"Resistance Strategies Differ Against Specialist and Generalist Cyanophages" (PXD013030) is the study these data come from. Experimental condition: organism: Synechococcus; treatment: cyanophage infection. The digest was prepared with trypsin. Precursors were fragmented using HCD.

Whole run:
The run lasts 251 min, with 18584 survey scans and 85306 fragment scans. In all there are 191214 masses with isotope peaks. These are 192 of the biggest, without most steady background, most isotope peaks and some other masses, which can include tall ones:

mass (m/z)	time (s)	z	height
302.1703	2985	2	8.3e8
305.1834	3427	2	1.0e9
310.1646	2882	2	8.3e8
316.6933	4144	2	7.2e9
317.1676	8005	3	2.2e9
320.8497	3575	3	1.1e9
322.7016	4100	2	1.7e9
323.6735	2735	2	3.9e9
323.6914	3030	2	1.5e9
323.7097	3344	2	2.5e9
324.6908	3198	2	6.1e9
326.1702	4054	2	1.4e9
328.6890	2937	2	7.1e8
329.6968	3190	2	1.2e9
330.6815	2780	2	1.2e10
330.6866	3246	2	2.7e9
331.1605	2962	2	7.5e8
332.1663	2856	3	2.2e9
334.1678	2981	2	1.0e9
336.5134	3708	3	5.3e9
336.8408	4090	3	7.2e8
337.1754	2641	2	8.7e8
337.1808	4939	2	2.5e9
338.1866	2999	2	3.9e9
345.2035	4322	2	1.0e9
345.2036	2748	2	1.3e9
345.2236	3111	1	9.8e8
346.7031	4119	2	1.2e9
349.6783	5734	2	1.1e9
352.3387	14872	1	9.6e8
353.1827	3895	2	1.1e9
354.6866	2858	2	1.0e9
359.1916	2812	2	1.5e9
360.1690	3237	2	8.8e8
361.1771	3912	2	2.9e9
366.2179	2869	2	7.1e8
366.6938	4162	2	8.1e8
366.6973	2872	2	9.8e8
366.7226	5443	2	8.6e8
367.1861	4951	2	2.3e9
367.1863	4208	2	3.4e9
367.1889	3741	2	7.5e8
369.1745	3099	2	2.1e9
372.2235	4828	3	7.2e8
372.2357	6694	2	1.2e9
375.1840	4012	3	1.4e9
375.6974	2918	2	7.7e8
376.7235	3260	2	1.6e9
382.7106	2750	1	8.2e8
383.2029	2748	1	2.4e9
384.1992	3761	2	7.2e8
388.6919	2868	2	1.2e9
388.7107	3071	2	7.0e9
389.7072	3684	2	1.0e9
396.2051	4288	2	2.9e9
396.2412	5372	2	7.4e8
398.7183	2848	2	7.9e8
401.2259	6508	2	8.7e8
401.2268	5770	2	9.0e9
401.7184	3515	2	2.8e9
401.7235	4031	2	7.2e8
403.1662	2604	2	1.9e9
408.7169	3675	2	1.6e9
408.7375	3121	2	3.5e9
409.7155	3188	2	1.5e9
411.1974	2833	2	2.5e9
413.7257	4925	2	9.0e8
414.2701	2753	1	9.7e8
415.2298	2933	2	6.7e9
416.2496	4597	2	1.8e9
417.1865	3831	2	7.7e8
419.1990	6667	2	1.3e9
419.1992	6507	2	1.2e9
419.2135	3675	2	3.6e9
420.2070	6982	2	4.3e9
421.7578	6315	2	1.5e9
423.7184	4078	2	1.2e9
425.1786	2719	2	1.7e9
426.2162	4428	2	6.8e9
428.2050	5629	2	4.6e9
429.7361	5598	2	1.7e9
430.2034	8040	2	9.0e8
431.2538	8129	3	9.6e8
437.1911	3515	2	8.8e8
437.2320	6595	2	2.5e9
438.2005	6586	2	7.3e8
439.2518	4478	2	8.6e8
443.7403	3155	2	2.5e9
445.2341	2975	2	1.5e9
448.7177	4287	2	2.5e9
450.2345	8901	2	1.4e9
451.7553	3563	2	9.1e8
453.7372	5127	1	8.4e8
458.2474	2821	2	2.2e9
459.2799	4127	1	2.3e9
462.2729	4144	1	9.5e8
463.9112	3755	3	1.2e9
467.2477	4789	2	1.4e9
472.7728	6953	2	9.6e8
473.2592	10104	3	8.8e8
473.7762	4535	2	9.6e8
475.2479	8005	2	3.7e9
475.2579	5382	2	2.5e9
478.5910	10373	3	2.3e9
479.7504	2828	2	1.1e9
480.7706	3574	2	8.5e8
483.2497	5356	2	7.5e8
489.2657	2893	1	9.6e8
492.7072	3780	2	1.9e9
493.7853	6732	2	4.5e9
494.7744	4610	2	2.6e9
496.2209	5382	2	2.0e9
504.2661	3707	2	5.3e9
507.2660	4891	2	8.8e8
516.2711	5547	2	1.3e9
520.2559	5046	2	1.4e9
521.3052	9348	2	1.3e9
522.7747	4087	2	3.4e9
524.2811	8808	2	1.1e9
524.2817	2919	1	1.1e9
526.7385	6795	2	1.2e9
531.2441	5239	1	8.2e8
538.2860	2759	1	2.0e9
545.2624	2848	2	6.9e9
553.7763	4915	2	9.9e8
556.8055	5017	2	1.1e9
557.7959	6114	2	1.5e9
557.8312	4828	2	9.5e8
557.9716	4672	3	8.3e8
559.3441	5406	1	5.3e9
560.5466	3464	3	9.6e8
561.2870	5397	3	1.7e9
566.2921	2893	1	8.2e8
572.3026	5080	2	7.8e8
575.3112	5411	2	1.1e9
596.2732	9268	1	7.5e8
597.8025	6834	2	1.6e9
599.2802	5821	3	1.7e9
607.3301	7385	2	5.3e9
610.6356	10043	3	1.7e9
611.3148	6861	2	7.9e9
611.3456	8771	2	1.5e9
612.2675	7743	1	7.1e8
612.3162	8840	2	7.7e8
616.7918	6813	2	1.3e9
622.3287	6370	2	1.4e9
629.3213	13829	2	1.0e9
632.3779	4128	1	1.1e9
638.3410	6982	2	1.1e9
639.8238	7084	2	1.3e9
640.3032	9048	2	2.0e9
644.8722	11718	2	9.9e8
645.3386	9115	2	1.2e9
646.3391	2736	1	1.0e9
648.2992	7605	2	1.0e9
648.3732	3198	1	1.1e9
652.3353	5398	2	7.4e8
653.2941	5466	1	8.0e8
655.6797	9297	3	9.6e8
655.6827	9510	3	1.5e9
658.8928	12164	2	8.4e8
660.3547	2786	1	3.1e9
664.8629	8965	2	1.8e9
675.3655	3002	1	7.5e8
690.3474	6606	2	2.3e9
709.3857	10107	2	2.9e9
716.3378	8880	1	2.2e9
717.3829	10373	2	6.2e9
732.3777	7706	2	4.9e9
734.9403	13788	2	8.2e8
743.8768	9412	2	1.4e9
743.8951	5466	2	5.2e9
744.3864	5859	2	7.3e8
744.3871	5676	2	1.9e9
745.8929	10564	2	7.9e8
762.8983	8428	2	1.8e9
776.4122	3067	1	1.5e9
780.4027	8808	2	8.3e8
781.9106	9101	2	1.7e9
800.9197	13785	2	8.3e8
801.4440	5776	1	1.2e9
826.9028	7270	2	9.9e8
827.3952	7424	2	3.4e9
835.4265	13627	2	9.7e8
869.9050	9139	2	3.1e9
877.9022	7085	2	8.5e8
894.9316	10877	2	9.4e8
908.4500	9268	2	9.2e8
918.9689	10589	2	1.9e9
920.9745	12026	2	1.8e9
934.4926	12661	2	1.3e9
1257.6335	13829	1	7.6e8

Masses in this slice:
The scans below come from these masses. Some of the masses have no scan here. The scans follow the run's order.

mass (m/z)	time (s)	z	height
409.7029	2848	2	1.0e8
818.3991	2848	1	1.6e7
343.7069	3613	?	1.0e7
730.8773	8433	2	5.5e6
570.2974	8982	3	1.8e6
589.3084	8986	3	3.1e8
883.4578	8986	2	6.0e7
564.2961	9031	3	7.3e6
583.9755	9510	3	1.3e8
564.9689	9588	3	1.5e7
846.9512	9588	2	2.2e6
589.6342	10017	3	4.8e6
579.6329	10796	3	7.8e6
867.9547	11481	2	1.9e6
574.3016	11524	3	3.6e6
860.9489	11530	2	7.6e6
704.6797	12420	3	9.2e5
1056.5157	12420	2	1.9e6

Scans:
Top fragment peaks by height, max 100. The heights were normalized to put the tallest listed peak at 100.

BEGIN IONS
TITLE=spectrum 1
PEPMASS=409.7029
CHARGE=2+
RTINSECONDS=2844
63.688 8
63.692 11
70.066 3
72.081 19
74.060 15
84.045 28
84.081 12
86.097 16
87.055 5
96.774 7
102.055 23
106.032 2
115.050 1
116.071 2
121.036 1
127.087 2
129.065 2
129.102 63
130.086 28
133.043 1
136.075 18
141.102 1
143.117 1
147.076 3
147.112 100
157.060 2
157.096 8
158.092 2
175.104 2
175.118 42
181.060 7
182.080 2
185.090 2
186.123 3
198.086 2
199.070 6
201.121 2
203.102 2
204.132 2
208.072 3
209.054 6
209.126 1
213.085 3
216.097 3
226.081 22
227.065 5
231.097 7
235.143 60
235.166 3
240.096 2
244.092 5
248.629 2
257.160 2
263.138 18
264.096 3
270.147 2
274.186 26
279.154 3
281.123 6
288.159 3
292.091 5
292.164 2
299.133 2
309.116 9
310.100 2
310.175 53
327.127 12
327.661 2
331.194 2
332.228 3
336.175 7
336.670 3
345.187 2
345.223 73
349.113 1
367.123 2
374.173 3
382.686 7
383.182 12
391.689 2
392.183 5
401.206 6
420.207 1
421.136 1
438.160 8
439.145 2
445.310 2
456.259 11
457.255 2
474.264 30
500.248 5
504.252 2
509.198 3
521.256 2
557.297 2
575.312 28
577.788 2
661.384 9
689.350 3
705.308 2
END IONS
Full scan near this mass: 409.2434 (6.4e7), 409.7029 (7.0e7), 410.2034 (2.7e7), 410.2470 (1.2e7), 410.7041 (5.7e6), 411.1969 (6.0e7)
Possible identities: {"ENTEAVR": "confident"}
What each peak is: 175.118 (y_1 +R), 274.186 (y_2 +V), 345.223 (y_3 +A), 474.264 (y_4 +E), 575.312 (y_5 +T), 288.159 (y_5^2), 689.350 (y_6 +N), 244.092 (b_2 +EN), 158.092 (y_1-NH3), 257.160 (y_2-NH3), 456.259 (y_4-H2O), 557.297 (y_5-H2O), 279.154 (y_5-H2O^2), 336.175 (y_6-H2O^2), 336.670 (y_6-NH3^2), 226.081 (b_2-H2O), 227.065 (b_2-NH3), 327.127 (b_3-H2O), 102.055 (a_1), 216.097 (a_2), 72.081 (V immonium), 74.060 (T immonium), 84.045 (E-H2O immonium), 87.055 (N immonium)

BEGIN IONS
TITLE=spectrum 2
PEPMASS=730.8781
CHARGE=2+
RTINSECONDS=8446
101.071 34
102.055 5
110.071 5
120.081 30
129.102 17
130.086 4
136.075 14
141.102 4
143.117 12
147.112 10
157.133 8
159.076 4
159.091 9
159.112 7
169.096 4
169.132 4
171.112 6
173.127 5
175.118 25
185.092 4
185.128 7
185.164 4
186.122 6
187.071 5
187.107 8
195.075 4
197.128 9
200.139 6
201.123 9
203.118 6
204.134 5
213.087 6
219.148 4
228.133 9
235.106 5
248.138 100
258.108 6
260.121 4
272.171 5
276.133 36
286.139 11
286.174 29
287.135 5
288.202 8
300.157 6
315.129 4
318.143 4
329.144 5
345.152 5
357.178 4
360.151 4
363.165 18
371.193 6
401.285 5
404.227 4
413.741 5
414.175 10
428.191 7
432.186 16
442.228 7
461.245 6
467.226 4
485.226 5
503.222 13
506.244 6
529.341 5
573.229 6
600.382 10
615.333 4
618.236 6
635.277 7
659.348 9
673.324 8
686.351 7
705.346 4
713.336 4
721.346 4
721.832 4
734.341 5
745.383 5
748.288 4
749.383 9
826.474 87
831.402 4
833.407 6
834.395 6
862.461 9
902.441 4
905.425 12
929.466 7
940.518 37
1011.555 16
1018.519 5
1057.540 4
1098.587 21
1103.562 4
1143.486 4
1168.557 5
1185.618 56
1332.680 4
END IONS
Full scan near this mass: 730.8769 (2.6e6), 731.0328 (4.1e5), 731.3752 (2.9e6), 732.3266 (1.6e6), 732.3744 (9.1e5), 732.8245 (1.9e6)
Possible identities: {"[+57.0215]-AFSSANPEAQLIR": "likely"}
What each peak is: 175.118 (y_1 +R), 288.202 (y_2 +I), 401.285 (y_3 +L), 529.341 (y_4 +Q), 600.382 (y_5 +A), 826.474 (y_7 +PE), 413.741 (y_7^2), 940.518 (y_8 +N), 1011.555 (y_9 +A), 1098.587 (y_10 +S), 1185.618 (y_11 +S), 1332.680 (y_12 +F), 276.133 (b_2 +[+57.0215]-AF), 363.165 (b_3 +S), 635.277 (b_6 +SAN), 345.152 (b_3-H2O), 432.186 (b_4-H2O), 503.222 (b_5-H2O), 101.071 (a_1), 248.138 (a_2), 159.076 (int SA), 235.106 (int FS), 329.144 (int EAQ), 360.151 (int SSAN), 442.228 (int EAQL), 102.055 (E immonium), 120.081 (F immonium)

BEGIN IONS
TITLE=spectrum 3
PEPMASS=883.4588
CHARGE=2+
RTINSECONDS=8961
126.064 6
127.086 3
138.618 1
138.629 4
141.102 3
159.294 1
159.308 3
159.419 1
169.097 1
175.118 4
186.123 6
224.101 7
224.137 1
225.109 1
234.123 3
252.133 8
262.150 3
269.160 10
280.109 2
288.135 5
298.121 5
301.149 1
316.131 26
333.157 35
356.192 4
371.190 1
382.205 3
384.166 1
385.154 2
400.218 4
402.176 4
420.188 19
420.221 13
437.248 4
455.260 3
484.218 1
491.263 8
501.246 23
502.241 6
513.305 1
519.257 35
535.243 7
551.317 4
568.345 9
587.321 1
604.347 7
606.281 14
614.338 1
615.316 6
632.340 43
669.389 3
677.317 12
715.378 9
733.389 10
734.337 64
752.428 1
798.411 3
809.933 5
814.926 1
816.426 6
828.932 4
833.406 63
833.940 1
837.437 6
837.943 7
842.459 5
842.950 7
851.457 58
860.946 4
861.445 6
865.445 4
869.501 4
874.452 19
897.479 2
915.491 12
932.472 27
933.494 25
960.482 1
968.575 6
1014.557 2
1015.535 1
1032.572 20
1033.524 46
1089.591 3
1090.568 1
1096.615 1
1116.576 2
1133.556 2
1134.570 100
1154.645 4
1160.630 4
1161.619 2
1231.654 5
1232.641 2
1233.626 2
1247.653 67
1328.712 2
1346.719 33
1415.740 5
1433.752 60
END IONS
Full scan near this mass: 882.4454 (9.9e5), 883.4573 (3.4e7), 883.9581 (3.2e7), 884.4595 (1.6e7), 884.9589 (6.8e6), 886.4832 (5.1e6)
Possible identities: {"M[+15.9949]K[+57.0215]SVITTVVGAADSASR": "probable"}
What each peak is: 175.118 (y_1 +R), 262.150 (y_2 +S), 420.221 (y_4 +SA), 535.243 (y_5 +D), 606.281 (y_6 +A), 677.317 (y_7 +A), 734.337 (y_8 +G), 833.406 (y_9 +V), 932.472 (y_10 +V), 1033.524 (y_11 +T), 1134.570 (y_12 +T), 1247.653 (y_13 +I), 1346.719 (y_14 +V), 1433.752 (y_15 +S), 809.933 (y_16^2 +K[+57.0215]), 333.157 (b_2 +M[+15.9949]K[+57.0215]), 420.188 (b_3 +S), 519.257 (b_4 +V), 632.340 (b_5 +I), 733.389 (b_6 +T), 933.494 (b_8 +TV), 1032.572 (b_9 +V), 1089.591 (b_10 +G), 1160.630 (b_11 +A), 1231.654 (b_12 +A), 1328.712 (y_14-H2O), 269.160 (b_2-CH4SO), 316.131 (b_2-NH3), 356.192 (b_3-CH4SO), 402.176 (b_3-H2O), 455.260 (b_4-CH4SO), 501.246 (b_4-H2O), 568.345 (b_5-CH4SO), 615.316 (b_5-NH3), 669.389 (b_6-CH4SO), 715.378 (b_6-H2O), 816.426 (b_7-H2O), 869.501 (b_8-CH4SO), 915.491 (b_8-H2O), 968.575 (b_9-CH4SO), 1014.557 (b_9-H2O), 1015.535 (b_9-NH3), 491.263 (a_4), 604.347 (a_5), 851.457 (p-CH4SO^2), 874.452 (p-H2O^2)

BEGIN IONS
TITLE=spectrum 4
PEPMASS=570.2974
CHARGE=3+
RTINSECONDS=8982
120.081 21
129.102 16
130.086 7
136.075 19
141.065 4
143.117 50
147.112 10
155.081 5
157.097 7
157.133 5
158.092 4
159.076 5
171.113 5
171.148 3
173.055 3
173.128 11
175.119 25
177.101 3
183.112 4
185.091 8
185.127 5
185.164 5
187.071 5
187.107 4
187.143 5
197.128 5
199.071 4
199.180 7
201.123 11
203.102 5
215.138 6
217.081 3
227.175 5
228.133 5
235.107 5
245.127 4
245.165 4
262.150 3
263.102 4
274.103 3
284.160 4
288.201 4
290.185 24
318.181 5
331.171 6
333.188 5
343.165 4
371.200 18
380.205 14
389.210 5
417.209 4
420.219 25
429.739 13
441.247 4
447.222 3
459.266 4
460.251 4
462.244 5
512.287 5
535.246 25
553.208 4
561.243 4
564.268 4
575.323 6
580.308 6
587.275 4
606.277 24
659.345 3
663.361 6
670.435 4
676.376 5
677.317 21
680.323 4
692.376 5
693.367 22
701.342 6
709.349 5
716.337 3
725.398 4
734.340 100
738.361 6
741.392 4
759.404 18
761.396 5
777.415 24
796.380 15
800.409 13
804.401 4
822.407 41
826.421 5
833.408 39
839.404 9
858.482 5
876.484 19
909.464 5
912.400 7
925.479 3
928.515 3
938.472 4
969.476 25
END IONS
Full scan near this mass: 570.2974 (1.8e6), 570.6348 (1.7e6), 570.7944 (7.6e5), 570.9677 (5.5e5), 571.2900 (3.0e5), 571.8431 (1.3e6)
Relative to scan 3, this peptide measures about 57.03 Da lighter. Shared peaks include scan 3's y_1, y_2, y_4, y_5, y_6, y_7, y_8 and y_9.
Possible identities: {"M[+15.9949]KSVITTVVGAADSASR": "probable"}
What each peak is: 175.119 (y_1 +R), 262.150 (y_2 +S), 333.188 (y_3 +A), 420.219 (y_4 +S), 535.246 (y_5 +D), 606.277 (y_6 +A), 677.317 (y_7 +A), 734.340 (y_8 +G), 833.408 (y_9 +V), 417.209 (y_9^2), 575.323 (b_5), 777.415 (b_7 +TT), 389.210 (b_7^2), 876.484 (b_8 +V), 158.092 (y_1-NH3), 716.337 (y_8-H2O), 659.345 (b_6-NH3), 759.404 (b_7-H2O), 380.205 (b_7-H2O^2), 429.739 (b_8-H2O^2), 129.102 (int VG-CO), 141.065 (int SA-H2O), 157.097 (int VG), 159.076 (int SA), 173.128 (int TV-CO), 183.112 (int TV-H2O), 185.091 (int TT-H2O), 187.071 (int AD), 187.107 (int SV), 187.143 (int IT-CO), 197.128 (int IT-H2O), 201.123 (int TV), 203.102 (int TT), 215.138 (int IT), 228.133 (int VGA), 274.103 (int ADS)

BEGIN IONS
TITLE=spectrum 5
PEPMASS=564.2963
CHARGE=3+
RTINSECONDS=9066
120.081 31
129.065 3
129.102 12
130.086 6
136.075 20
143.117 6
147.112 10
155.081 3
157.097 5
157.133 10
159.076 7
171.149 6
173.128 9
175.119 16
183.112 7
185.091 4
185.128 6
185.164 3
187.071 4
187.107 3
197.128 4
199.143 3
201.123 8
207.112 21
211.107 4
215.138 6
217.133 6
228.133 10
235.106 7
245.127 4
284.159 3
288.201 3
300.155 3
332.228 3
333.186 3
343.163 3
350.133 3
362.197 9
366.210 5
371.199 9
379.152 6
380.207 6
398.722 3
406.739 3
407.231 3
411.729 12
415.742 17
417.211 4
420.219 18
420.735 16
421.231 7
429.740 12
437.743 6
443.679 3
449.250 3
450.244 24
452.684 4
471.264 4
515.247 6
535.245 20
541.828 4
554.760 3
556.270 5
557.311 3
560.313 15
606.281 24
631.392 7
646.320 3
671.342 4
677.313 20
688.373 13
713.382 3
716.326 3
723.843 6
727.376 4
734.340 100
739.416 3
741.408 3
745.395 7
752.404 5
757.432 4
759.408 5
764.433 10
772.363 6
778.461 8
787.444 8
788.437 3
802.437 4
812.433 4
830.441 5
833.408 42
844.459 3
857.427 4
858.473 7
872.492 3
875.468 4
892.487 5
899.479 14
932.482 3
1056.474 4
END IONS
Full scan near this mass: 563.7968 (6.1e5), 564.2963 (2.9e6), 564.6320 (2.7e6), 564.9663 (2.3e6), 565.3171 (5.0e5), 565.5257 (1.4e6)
Possible identities: {"M[+15.9949]KS[-18.0106]VITTVVGAADSASR": "unlikely", "M[+15.9949]KSVITT[-18.0106]VVGAADSASR": "unlikely", "M[+15.9949]KSVIT[-18.0106]TVVGAADSASR": "unlikely"}
What each peak is, taking the likeliest candidate: 175.119 (y_1 +R), 333.186 (y_3 +AS), 420.219 (y_4 +S), 535.245 (y_5 +D), 606.281 (y_6 +A), 677.313 (y_7 +A), 734.340 (y_8 +G), 833.408 (y_9 +V), 417.211 (y_9^2), 932.482 (y_10 +V), 557.311 (b_5), 759.408 (b_7 +TT), 380.207 (b_7^2), 858.473 (b_8 +V), 429.740 (b_8^2), 245.127 (y_2-NH3), 716.326 (y_8-H2O), 371.199 (b_7-H2O^2), 420.735 (b_8-H2O^2), 421.231 (b_8-NH3^2), 671.342 (b_14-NH3^2), 228.133 (int VGA)

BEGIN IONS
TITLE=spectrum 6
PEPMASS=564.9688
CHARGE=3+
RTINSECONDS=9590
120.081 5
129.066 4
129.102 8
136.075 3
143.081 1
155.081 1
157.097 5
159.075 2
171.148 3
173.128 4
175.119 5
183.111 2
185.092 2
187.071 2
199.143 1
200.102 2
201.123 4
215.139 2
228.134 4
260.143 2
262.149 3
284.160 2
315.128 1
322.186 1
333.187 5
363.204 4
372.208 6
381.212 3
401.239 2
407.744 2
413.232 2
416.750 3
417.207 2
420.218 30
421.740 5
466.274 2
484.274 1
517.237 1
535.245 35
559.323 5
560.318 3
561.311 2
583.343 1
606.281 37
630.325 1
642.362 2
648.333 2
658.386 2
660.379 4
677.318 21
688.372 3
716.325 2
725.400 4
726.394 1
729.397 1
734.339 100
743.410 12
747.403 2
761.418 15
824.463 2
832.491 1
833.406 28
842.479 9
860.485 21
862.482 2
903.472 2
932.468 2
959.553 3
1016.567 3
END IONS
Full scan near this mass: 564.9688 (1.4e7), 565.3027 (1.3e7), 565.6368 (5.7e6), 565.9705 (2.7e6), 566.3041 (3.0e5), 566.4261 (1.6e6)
Against scan 4, this peptide measures about 15.99 Da lighter. The peaks in common include that scan's y_3, y_4, y_5, y_6, y_7, y_8, y_9 and y_9^2. Moved by the same mass, divided by the ion's charge: scan 4's b_7 to 761.418, b_7^2 to 381.212, b_8 to 860.485.
Possible identities: {"MKSVITTVVGAADSASR": "confident"}
What each peak is: 175.119 (y_1 +R), 262.149 (y_2 +S), 333.187 (y_3 +A), 420.218 (y_4 +S), 535.245 (y_5 +D), 606.281 (y_6 +A), 677.318 (y_7 +A), 734.339 (y_8 +G), 833.406 (y_9 +V), 417.207 (y_9^2), 932.468 (y_10 +V), 260.143 (b_2 +MK), 559.323 (b_5 +SVI), 761.418 (b_7 +TT), 381.212 (b_7^2), 860.485 (b_8 +V), 959.553 (b_9 +V), 1016.567 (b_10 +G), 517.237 (y_5-H2O), 716.325 (y_8-H2O), 642.362 (b_6-H2O), 743.410 (b_7-H2O), 372.208 (b_7-H2O^2), 842.479 (b_8-H2O), 421.740 (b_8-H2O^2), 832.491 (a_8), 129.066 (int GA), 129.102 (int VG-CO), 143.081 (int AA), 157.097 (int VG), 159.075 (int SA), 171.148 (int VV-CO), 173.128 (int TV-CO), 183.111 (int TV-H2O), 187.071 (int AD), 199.143 (int VV), 200.102 (int GAA), 201.123 (int TV), 215.139 (int IT), 228.134 (int VGA), 315.128 (int GAAD), 401.239 (int SVIT)

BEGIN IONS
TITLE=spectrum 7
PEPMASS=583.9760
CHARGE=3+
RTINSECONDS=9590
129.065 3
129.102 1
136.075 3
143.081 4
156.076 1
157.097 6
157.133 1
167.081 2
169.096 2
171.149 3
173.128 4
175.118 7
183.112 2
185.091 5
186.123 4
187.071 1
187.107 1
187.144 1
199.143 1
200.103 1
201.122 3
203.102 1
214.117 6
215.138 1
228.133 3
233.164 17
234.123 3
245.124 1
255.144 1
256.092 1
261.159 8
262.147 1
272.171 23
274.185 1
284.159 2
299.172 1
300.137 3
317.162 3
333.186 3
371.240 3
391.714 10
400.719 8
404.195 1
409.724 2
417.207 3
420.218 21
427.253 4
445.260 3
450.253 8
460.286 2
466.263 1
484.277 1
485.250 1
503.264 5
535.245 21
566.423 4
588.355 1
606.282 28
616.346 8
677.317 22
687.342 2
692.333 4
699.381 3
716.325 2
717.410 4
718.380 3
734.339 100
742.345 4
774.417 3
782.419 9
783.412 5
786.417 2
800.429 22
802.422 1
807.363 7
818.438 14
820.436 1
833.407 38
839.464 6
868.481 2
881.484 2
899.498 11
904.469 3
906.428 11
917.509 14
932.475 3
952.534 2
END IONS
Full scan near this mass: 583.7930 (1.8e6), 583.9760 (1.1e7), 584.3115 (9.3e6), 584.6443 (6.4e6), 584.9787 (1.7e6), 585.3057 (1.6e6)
Possible identities: {"MK[+57.0215]SVITTVVGAADSASR": "possible", "[+57.0215]-MKSVITTVVGAADSASR": "unlikely"}
What each peak is, taking the likeliest candidate: 175.118 (y_1 +R), 262.147 (y_2 +S), 333.186 (y_3 +A), 420.218 (y_4 +S), 535.245 (y_5 +D), 606.282 (y_6 +A), 677.317 (y_7 +A), 734.339 (y_8 +G), 833.407 (y_9 +V), 417.207 (y_9^2), 932.475 (y_10 +V), 317.162 (b_2 +MK[+57.0215]), 404.195 (b_3 +S), 503.264 (b_4 +V), 616.346 (b_5 +I), 818.438 (b_7 +TT), 409.724 (b_7^2), 917.509 (b_8 +V), 245.124 (y_2-NH3), 716.325 (y_8-H2O), 300.137 (b_2-NH3), 485.250 (b_4-H2O), 699.381 (b_6-H2O), 800.429 (b_7-H2O), 400.719 (b_7-H2O^2), 899.498 (b_8-H2O), 450.253 (b_8-H2O^2), 588.355 (a_5), 129.065 (int GA), 129.102 (int VG-CO), 143.081 (int AA), 157.097 (int VG), 169.096 (int SV-H2O), 171.149 (int VV-CO), 173.128 (int TV-CO), 183.112 (int TV-H2O), 185.091 (int TT-H2O), 187.071 (int AD), 187.107 (int SV), 187.144 (int IT-CO), 199.143 (int VV), 200.103 (int GAA), 201.122 (int TV), 203.102 (int TT), 215.138 (int IT), 228.133 (int VGA), 299.172 (int VGAA)

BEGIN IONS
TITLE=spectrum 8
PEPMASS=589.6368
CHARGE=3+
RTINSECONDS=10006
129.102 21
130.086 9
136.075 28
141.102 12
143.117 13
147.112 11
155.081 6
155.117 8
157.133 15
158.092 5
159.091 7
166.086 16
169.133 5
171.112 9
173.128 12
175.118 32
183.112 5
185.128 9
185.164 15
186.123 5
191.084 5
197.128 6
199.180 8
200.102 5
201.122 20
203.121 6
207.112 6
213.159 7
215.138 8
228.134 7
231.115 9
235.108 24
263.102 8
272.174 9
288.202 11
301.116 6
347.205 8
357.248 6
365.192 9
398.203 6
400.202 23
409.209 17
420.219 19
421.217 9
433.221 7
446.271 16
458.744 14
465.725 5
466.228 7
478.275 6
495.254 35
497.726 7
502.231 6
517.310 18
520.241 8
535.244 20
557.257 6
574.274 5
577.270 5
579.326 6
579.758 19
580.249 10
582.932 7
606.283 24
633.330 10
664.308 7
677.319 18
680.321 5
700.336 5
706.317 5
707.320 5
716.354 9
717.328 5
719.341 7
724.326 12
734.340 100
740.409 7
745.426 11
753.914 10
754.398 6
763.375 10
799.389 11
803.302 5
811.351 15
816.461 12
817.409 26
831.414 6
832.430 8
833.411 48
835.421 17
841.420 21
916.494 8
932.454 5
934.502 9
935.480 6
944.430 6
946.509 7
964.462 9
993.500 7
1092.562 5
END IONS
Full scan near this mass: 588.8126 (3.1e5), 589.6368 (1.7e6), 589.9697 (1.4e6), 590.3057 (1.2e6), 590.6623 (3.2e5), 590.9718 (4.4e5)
Compared with scan 3, the neutral mass is about 0.99 Da heavier. Recurring here: scan 3's y_1, y_4, y_5, y_6, y_7, y_8 and y_9. Shifted by that mass: scan 3's b_4 to 520.241, b_5 to 633.330.
Possible identities: {"M[+15.9949]K[+58.0055]SVITTVVGAADSASR": "likely"}
What each peak is: 175.118 (y_1 +R), 420.219 (y_4 +SAS), 535.244 (y_5 +D), 606.283 (y_6 +A), 677.319 (y_7 +A), 734.340 (y_8 +G), 833.411 (y_9 +V), 520.241 (b_4), 633.330 (b_5 +I), 835.421 (b_7 +TT), 158.092 (y_1-NH3), 502.231 (b_4-H2O), 817.409 (b_7-H2O), 409.209 (b_7-H2O^2), 458.744 (b_8-H2O^2), 200.102 (int GAA), 228.134 (int VGA)

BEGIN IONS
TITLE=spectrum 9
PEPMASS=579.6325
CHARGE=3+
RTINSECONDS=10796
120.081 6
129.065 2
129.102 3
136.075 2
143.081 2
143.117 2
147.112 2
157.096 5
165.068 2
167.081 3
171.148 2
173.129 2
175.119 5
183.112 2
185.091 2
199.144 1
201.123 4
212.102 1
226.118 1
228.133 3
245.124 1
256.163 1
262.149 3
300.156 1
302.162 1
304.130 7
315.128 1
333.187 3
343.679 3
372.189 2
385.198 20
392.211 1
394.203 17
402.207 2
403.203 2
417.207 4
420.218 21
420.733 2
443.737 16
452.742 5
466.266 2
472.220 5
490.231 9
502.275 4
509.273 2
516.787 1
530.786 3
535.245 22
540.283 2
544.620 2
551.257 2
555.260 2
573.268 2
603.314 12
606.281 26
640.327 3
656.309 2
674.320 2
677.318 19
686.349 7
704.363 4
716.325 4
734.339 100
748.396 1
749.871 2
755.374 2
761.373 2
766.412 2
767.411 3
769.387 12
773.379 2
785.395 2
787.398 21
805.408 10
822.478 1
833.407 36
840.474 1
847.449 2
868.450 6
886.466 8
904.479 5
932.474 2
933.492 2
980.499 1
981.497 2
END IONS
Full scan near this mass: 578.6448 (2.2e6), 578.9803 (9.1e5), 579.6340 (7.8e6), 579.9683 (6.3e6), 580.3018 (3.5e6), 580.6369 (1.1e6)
Against scan 4, this peptide measures about 28.01 Da heavier. The peaks in common include that scan's y_3, y_4, y_5, y_6, y_7, y_8, y_9 and y_9^2. Shifted by that mass: that scan's b_5 to 603.314, b_7 to 805.408, b_8 to 904.479.
Possible identities: {"M[+15.9949]K[+27.9949]SVITTVVGAADSASR": "possible", "[+27.9949]-M[+15.9949]KSVITTVVGAADSASR": "unlikely", "M[+15.9949]KS[+27.9949]VITTVVGAADSASR": "unlikely"}
What each peak is, taking the likeliest candidate: 175.119 (y_1 +R), 262.149 (y_2 +S), 333.187 (y_3 +A), 420.218 (y_4 +S), 535.245 (y_5 +D), 606.281 (y_6 +A), 677.318 (y_7 +A), 734.339 (y_8 +G), 833.407 (y_9 +V), 417.207 (y_9^2), 932.474 (y_10 +V), 304.130 (b_2 +M[+15.9949]K[+27.9949]), 490.231 (b_4 +SV), 603.314 (b_5 +I), 302.162 (b_5^2), 704.363 (b_6 +T), 805.408 (b_7 +T), 904.479 (b_8 +V), 452.742 (b_8^2), 502.275 (b_9^2 +V), 530.786 (b_10^2 +G), 245.124 (y_2-NH3), 402.207 (y_4-H2O), 716.325 (y_8-H2O), 472.220 (b_4-H2O), 686.349 (b_6-H2O), 343.679 (b_6-H2O^2), 787.398 (b_7-H2O), 394.203 (b_7-H2O^2), 840.474 (b_8-CH4SO), 886.466 (b_8-H2O), 443.737 (b_8-H2O^2), 773.379 (b_16-NH3^2), 129.065 (int GA), 129.102 (int VG-CO), 143.081 (int AA), 157.096 (int VG), 171.148 (int VV-CO), 173.129 (int TV-CO), 183.112 (int TV-H2O), 199.144 (int VV), 201.123 (int TV), 228.133 (int VGA), 256.163 (int VVG), 315.128 (int GAAD)

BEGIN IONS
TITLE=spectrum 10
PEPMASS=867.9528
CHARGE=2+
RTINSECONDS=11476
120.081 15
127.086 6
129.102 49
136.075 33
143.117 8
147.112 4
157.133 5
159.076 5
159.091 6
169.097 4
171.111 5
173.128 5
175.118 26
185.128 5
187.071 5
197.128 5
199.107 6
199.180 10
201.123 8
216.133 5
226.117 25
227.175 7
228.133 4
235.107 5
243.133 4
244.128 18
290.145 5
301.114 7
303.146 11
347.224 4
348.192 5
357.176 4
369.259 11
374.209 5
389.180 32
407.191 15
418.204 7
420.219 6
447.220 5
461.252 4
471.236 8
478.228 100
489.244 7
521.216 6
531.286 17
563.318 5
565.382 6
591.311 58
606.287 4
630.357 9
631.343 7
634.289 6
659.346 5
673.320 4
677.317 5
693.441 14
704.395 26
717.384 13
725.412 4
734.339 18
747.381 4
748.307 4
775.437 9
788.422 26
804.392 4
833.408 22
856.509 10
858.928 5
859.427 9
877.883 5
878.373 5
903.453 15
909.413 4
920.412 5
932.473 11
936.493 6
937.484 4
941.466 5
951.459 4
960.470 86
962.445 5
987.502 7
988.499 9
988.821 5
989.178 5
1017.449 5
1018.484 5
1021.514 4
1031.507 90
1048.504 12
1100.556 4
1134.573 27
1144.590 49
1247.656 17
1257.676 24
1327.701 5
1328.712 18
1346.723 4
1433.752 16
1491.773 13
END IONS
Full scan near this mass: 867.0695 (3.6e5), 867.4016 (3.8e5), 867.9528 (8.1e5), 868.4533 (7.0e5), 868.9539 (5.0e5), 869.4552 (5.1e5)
Compared with scan 6, this peptide measures about 42.01 Da heavier. Recurring here: scan 6's y_1, y_4, y_6, y_7, y_8, y_9 and y_10.
Possible identities: {"[+42.0106]-MKSVITTVVGAADSASR": "probable", "MK[+42.0106]SVITTVVGAADSASR": "unlikely"}
What each peak is, taking the likeliest candidate: 175.118 (y_1 +R), 420.219 (y_4 +SAS), 606.287 (y_6 +AD), 677.317 (y_7 +A), 734.339 (y_8 +G), 833.408 (y_9 +V), 932.473 (y_10 +V), 1134.573 (y_12 +TT), 1247.656 (y_13 +I), 1346.723 (y_14 +V), 1433.752 (y_15 +S), 717.384 (y_15^2), 389.180 (b_3 +[+42.0106]-MKS), 1328.712 (y_14-H2O)

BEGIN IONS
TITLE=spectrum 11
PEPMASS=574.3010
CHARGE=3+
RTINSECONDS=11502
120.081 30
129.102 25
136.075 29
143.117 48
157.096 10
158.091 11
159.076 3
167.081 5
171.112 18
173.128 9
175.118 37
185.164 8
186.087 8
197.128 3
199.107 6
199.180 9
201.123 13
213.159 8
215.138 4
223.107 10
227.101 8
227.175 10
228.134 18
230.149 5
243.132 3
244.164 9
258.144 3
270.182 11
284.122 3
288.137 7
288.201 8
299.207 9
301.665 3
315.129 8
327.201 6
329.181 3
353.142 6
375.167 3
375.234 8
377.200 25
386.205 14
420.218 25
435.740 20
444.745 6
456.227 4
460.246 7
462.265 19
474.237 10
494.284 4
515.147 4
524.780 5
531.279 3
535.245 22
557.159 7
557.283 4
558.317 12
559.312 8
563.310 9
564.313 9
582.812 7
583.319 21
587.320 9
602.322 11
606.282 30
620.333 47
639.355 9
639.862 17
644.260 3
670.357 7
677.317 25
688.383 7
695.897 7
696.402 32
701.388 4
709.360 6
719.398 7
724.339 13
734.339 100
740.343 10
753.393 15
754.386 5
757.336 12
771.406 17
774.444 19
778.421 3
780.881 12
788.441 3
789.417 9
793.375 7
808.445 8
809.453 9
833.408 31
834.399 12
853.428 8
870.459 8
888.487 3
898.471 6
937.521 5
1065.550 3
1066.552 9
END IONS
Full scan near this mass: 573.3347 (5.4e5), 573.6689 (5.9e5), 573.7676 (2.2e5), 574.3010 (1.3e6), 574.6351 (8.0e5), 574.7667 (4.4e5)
Possible identities: {"MK[+27.9949]SVITTVVGAADSASR": "possible", "[+27.9949]-MKSVITTVVGAADSASR": "unlikely", "MKS[+27.9949]VITTVVGAADSASR": "unlikely"}
What each peak is, taking the likeliest candidate: 175.118 (y_1 +R), 420.218 (y_4 +SAS), 535.245 (y_5 +D), 606.282 (y_6 +A), 677.317 (y_7 +A), 734.339 (y_8 +G), 833.408 (y_9 +V), 288.137 (b_2 +MK[+27.9949]), 375.167 (b_3 +S), 474.237 (b_4 +V), 587.320 (b_5 +I), 789.417 (b_7 +TT), 888.487 (b_8 +V), 444.745 (b_8^2), 494.284 (b_9^2 +V), 158.091 (y_1-NH3), 456.227 (b_4-H2O), 670.357 (b_6-H2O), 771.406 (b_7-H2O), 386.205 (b_7-H2O^2), 435.740 (b_8-H2O^2), 228.134 (int VGA), 315.129 (int GAAD), 327.201 (int VVGA)

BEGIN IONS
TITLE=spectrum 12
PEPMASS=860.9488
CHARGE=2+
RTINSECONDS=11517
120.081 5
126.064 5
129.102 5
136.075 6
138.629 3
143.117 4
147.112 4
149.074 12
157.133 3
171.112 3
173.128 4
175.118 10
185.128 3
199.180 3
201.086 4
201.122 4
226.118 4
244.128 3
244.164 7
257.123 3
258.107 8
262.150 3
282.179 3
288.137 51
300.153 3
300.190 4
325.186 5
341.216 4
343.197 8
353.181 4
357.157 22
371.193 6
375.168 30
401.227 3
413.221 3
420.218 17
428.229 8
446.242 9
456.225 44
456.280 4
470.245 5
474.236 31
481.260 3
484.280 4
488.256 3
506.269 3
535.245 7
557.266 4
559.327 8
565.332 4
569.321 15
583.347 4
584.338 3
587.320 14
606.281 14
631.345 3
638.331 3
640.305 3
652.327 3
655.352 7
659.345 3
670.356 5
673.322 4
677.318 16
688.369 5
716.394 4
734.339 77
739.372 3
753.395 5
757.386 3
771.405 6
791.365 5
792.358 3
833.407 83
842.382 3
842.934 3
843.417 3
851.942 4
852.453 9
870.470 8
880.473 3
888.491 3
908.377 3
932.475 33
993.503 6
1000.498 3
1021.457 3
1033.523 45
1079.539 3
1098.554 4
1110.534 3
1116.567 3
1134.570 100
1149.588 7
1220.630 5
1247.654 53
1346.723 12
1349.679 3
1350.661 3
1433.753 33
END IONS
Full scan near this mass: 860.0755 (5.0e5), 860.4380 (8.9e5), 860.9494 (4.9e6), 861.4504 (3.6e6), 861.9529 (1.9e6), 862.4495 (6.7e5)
Compared with scan 6, this peptide measures about 28.00 Da heavier. The peaks in common include scan 6's y_2, y_4, y_5, y_6, y_7, y_8, y_9 and y_10. Moved by the same mass: that scan's b_2 to 288.137, b_5 to 587.320.
Possible identities: {"MK[+27.9949]SVITTVVGAADSASR": "probable"}
What each peak is: 175.118 (y_1 +R), 262.150 (y_2 +S), 420.218 (y_4 +SA), 535.245 (y_5 +D), 606.281 (y_6 +A), 677.318 (y_7 +A), 734.339 (y_8 +G), 833.407 (y_9 +V), 932.475 (y_10 +V), 1033.523 (y_11 +T), 1134.570 (y_12 +T), 1247.654 (y_13 +I), 1346.723 (y_14 +V), 1433.753 (y_15 +S), 288.137 (b_2 +MK[+27.9949]), 375.168 (b_3 +S), 474.236 (b_4 +V), 587.320 (b_5 +I), 688.369 (b_6 +T), 1116.567 (y_12-H2O), 357.157 (b_3-H2O), 456.225 (b_4-H2O), 670.356 (b_6-H2O), 771.405 (b_7-H2O), 870.470 (b_8-H2O), 446.242 (a_4), 559.327 (a_5), 851.942 (p-H2O^2), 173.128 (int TV-CO), 201.122 (int TV), 226.118 (int K[+27.9949]S-H2O), 244.128 (int K[+27.9949]S), 258.107 (int AAD), 282.179 (int SVI-H2O), 300.190 (int SVI), 325.186 (int K[+27.9949]SV-H2O), 343.197 (int K[+27.9949]SV), 456.280 (int K[+27.9949]SVI)

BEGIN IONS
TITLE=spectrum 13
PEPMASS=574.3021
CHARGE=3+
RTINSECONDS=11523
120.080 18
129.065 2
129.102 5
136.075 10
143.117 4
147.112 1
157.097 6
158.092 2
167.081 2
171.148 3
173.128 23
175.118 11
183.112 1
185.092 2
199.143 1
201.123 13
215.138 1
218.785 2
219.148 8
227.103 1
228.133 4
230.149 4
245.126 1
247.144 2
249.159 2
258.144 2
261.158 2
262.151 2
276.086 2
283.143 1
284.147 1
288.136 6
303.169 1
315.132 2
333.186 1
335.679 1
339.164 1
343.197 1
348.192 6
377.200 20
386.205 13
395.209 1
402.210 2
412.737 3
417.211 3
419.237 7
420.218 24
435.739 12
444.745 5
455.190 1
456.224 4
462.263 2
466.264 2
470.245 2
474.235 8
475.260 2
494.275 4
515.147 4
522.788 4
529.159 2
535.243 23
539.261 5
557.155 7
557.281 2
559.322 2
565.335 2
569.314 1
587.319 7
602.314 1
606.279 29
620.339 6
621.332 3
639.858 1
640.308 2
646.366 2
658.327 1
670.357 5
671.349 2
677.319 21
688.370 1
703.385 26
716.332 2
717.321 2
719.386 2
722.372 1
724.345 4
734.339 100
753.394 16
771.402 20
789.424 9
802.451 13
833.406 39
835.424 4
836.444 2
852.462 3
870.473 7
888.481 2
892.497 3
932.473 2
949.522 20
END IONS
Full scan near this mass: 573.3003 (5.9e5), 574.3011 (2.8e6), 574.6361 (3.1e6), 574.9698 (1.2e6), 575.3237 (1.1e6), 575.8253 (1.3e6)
Possible identities: {"[+27.9949]-MKSVITTVVGAADSASR": "possible", "MK[+27.9949]SVITTVVGAADSASR": "unlikely", "MKS[+27.9949]VITTVVGAADSASR": "unlikely"}
What each peak is, taking the likeliest candidate: 175.118 (y_1 +R), 262.151 (y_2 +S), 333.186 (y_3 +A), 420.218 (y_4 +S), 535.243 (y_5 +D), 606.279 (y_6 +A), 677.319 (y_7 +A), 339.164 (y_7^2), 734.339 (y_8 +G), 833.406 (y_9 +V), 417.211 (y_9^2), 932.473 (y_10 +V), 288.136 (b_2 +[+27.9949]-MK), 474.235 (b_4 +SV), 587.319 (b_5 +I), 688.370 (b_6 +T), 395.209 (b_7^2 +T), 888.481 (b_8 +V), 444.745 (b_8^2), 494.275 (b_9^2 +V), 522.788 (b_10^2 +G), 158.092 (y_1-NH3), 245.126 (y_2-NH3), 402.210 (y_4-H2O), 716.332 (y_8-H2O), 717.321 (y_8-NH3), 456.224 (b_4-H2O), 569.314 (b_5-H2O), 670.357 (b_6-H2O), 335.679 (b_6-H2O^2), 771.402 (b_7-H2O), 386.205 (b_7-H2O^2), 870.473 (b_8-H2O), 435.739 (b_8-H2O^2), 559.322 (a_5), 129.065 (int GA), 129.102 (int VG-CO), 157.097 (int VG), 171.148 (int VV-CO), 173.128 (int TV-CO), 183.112 (int TV-H2O), 199.143 (int VV), 201.123 (int TV), 215.138 (int IT), 228.133 (int VGA)

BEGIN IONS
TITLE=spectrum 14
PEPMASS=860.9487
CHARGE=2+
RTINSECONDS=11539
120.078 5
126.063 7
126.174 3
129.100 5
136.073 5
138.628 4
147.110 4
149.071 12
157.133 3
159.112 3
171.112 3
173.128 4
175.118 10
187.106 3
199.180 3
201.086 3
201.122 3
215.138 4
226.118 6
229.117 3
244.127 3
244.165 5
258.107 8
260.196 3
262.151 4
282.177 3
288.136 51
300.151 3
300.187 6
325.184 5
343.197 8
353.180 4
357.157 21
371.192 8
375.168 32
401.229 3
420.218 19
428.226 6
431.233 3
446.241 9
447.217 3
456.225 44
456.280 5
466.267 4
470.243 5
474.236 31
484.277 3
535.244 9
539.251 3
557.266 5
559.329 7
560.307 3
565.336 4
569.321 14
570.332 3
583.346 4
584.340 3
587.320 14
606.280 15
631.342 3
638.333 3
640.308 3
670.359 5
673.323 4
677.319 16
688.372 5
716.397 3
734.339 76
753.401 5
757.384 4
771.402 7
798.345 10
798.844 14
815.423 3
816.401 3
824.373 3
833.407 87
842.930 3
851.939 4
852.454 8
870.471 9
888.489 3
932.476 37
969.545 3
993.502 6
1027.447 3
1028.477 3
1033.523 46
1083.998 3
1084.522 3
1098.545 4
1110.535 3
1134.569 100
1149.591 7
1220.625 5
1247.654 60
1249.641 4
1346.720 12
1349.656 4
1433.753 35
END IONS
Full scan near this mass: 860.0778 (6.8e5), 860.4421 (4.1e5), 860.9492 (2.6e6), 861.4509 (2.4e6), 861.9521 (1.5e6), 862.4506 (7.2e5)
The same precursor as scan 12 and at about the same time. The peaks in common include that scan's y_8, y_9, y_10, y_11, y_12, y_13, y_14 and y_15.
Possible identities: {"MK[+27.9949]SVITTVVGAADSASR": "probable"}
What each peak is: 175.118 (y_1 +R), 262.151 (y_2 +S), 420.218 (y_4 +SA), 535.244 (y_5 +D), 606.280 (y_6 +A), 677.319 (y_7 +A), 734.339 (y_8 +G), 833.407 (y_9 +V), 932.476 (y_10 +V), 1033.523 (y_11 +T), 1134.569 (y_12 +T), 1247.654 (y_13 +I), 1346.720 (y_14 +V), 1433.753 (y_15 +S), 288.136 (b_2 +MK[+27.9949]), 375.168 (b_3 +S), 474.236 (b_4 +V), 587.320 (b_5 +I), 688.372 (b_6 +T), 888.489 (b_8 +TV), 357.157 (b_3-H2O), 456.225 (b_4-H2O), 670.359 (b_6-H2O), 771.402 (b_7-H2O), 870.471 (b_8-H2O), 969.545 (b_9-H2O), 446.241 (a_4), 559.329 (a_5), 851.939 (p-H2O^2), 159.112 (int SV-CO), 173.128 (int TV-CO), 187.106 (int SV), 201.122 (int TV), 215.138 (int IT), 226.118 (int K[+27.9949]S-H2O), 244.127 (int K[+27.9949]S), 258.107 (int AAD), 325.184 (int K[+27.9949]SV-H2O), 343.197 (int K[+27.9949]SV), 456.280 (int K[+27.9949]SVI)

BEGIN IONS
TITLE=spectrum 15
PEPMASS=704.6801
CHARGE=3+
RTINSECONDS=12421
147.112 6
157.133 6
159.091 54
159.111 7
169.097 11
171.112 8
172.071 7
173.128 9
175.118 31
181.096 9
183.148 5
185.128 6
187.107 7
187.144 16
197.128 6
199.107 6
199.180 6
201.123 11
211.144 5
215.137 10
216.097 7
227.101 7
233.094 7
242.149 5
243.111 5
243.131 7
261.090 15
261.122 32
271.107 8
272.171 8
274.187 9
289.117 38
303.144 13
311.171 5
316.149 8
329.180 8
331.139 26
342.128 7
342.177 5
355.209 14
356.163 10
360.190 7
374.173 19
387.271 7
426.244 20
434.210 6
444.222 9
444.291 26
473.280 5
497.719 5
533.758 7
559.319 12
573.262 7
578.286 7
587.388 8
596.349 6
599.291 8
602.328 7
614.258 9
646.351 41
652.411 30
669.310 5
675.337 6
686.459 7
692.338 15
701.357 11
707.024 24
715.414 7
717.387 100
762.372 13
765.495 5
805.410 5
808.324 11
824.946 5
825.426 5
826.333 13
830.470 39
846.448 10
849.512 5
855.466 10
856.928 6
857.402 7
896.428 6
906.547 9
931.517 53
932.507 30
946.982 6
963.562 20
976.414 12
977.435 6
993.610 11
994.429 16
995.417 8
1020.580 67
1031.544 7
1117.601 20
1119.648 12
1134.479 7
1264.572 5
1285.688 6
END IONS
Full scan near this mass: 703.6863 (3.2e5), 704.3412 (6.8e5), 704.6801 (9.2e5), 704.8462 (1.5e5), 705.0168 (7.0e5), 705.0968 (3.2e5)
Possible identities: {"QSLYSSC[+57.0215]PAWTIASDGLVR selected as M+1": "confident"}
What each peak is: 175.118 (y_1 +R), 274.187 (y_2 +V), 387.271 (y_3 +L), 444.291 (y_4 +G), 559.319 (y_5 +D), 646.351 (y_6 +S), 717.387 (y_7 +A), 830.470 (y_8 +I), 931.517 (y_9 +T), 1117.601 (y_10 +W), 1285.688 (y_12 +PA), 216.097 (b_2 +QS), 329.180 (b_3 +L), 826.333 (b_7), 994.429 (b_9 +PA), 311.171 (b_3-H2O), 808.324 (b_7-H2O), 976.414 (b_9-H2O), 159.091 (W immonium)

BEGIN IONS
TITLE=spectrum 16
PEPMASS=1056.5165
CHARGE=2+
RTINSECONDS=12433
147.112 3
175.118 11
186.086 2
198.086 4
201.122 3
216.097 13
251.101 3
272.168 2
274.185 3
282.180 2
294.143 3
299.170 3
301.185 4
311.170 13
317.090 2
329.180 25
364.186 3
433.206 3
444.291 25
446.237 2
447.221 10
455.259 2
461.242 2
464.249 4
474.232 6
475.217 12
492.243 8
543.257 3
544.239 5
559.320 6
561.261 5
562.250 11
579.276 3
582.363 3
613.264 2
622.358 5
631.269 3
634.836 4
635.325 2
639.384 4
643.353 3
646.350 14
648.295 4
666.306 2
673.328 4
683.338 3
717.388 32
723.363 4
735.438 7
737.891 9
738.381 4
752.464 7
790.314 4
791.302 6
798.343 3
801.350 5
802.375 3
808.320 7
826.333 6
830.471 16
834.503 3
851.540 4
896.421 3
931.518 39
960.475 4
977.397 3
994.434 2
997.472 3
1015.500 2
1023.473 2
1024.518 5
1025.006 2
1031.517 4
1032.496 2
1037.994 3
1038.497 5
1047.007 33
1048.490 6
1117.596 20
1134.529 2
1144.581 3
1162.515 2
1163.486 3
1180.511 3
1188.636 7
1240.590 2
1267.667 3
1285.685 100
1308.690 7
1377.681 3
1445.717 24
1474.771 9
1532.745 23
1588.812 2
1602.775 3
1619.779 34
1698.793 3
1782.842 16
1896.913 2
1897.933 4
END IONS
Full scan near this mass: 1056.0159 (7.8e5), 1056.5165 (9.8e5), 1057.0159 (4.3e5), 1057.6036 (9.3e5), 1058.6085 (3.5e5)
Possible identities: {"QSLYSSC[+57.0215]PAWTIASDGLVR selected as M+1": "confident"}
What each peak is: 175.118 (y_1 +R), 274.185 (y_2 +V), 444.291 (y_4 +GL), 559.320 (y_5 +D), 646.350 (y_6 +S), 717.388 (y_7 +A), 830.471 (y_8 +I), 931.518 (y_9 +T), 1117.596 (y_10 +W), 1188.636 (y_11 +A), 1285.685 (y_12 +P), 643.353 (y_12^2), 1445.717 (y_13 +C[+57.0215]), 723.363 (y_13^2), 1532.745 (y_14 +S), 1619.779 (y_15 +S), 1782.842 (y_16 +Y), 216.097 (b_2 +QS), 329.180 (b_3 +L), 492.243 (b_4 +Y), 579.276 (b_5 +S), 666.306 (b_6 +S), 826.333 (b_7 +C[+57.0215]), 994.434 (b_9 +PA), 1180.511 (b_10 +W), 1267.667 (y_12-H2O), 634.836 (y_12-NH3^2), 198.086 (b_2-H2O), 311.170 (b_3-H2O), 474.232 (b_4-H2O), 475.217 (b_4-NH3), 561.261 (b_5-H2O), 562.250 (b_5-NH3), 648.295 (b_6-H2O), 808.320 (b_7-H2O), 977.397 (b_9-NH3), 1163.486 (b_10-NH3), 301.185 (a_3), 464.249 (a_4), 798.343 (a_7), 1047.007 (p-H2O^2), 201.122 (int SL), 251.101 (int YS), 364.186 (int SLY)

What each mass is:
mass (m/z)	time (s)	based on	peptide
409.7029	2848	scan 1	ENTEAVR
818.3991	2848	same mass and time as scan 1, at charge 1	ENTEAVR
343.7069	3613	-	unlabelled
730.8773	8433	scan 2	[+57.0215]-AFSSANPEAQLIR (uncertain)
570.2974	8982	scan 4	M[+15.9949]KSVITTVVGAADSASR
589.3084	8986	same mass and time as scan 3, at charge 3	M[+15.9949]K[+57.0215]SVITTVVGAADSASR
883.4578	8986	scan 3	M[+15.9949]K[+57.0215]SVITTVVGAADSASR
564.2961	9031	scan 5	M[+15.9949]KS[-18.0106]VITTVVGAADSASR (site uncertain)
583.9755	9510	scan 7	MK[+57.0215]SVITTVVGAADSASR (only a guess)
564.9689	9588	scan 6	MKSVITTVVGAADSASR
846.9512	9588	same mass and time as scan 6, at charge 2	MKSVITTVVGAADSASR
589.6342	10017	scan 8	M[+15.9949]K[+58.0055]SVITTVVGAADSASR (uncertain)
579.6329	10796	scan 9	M[+15.9949]K[+27.9949]SVITTVVGAADSASR (site uncertain)
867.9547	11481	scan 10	[+42.0106]-MKSVITTVVGAADSASR (site uncertain)
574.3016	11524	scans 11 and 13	[+27.9949]-MKSVITTVVGAADSASR (site uncertain)
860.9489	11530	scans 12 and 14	MK[+27.9949]SVITTVVGAADSASR
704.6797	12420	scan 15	QSLYSSC[+57.0215]PAWTIASDGLVR selected as M+1
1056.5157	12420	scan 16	QSLYSSC[+57.0215]PAWTIASDGLVR selected as M+1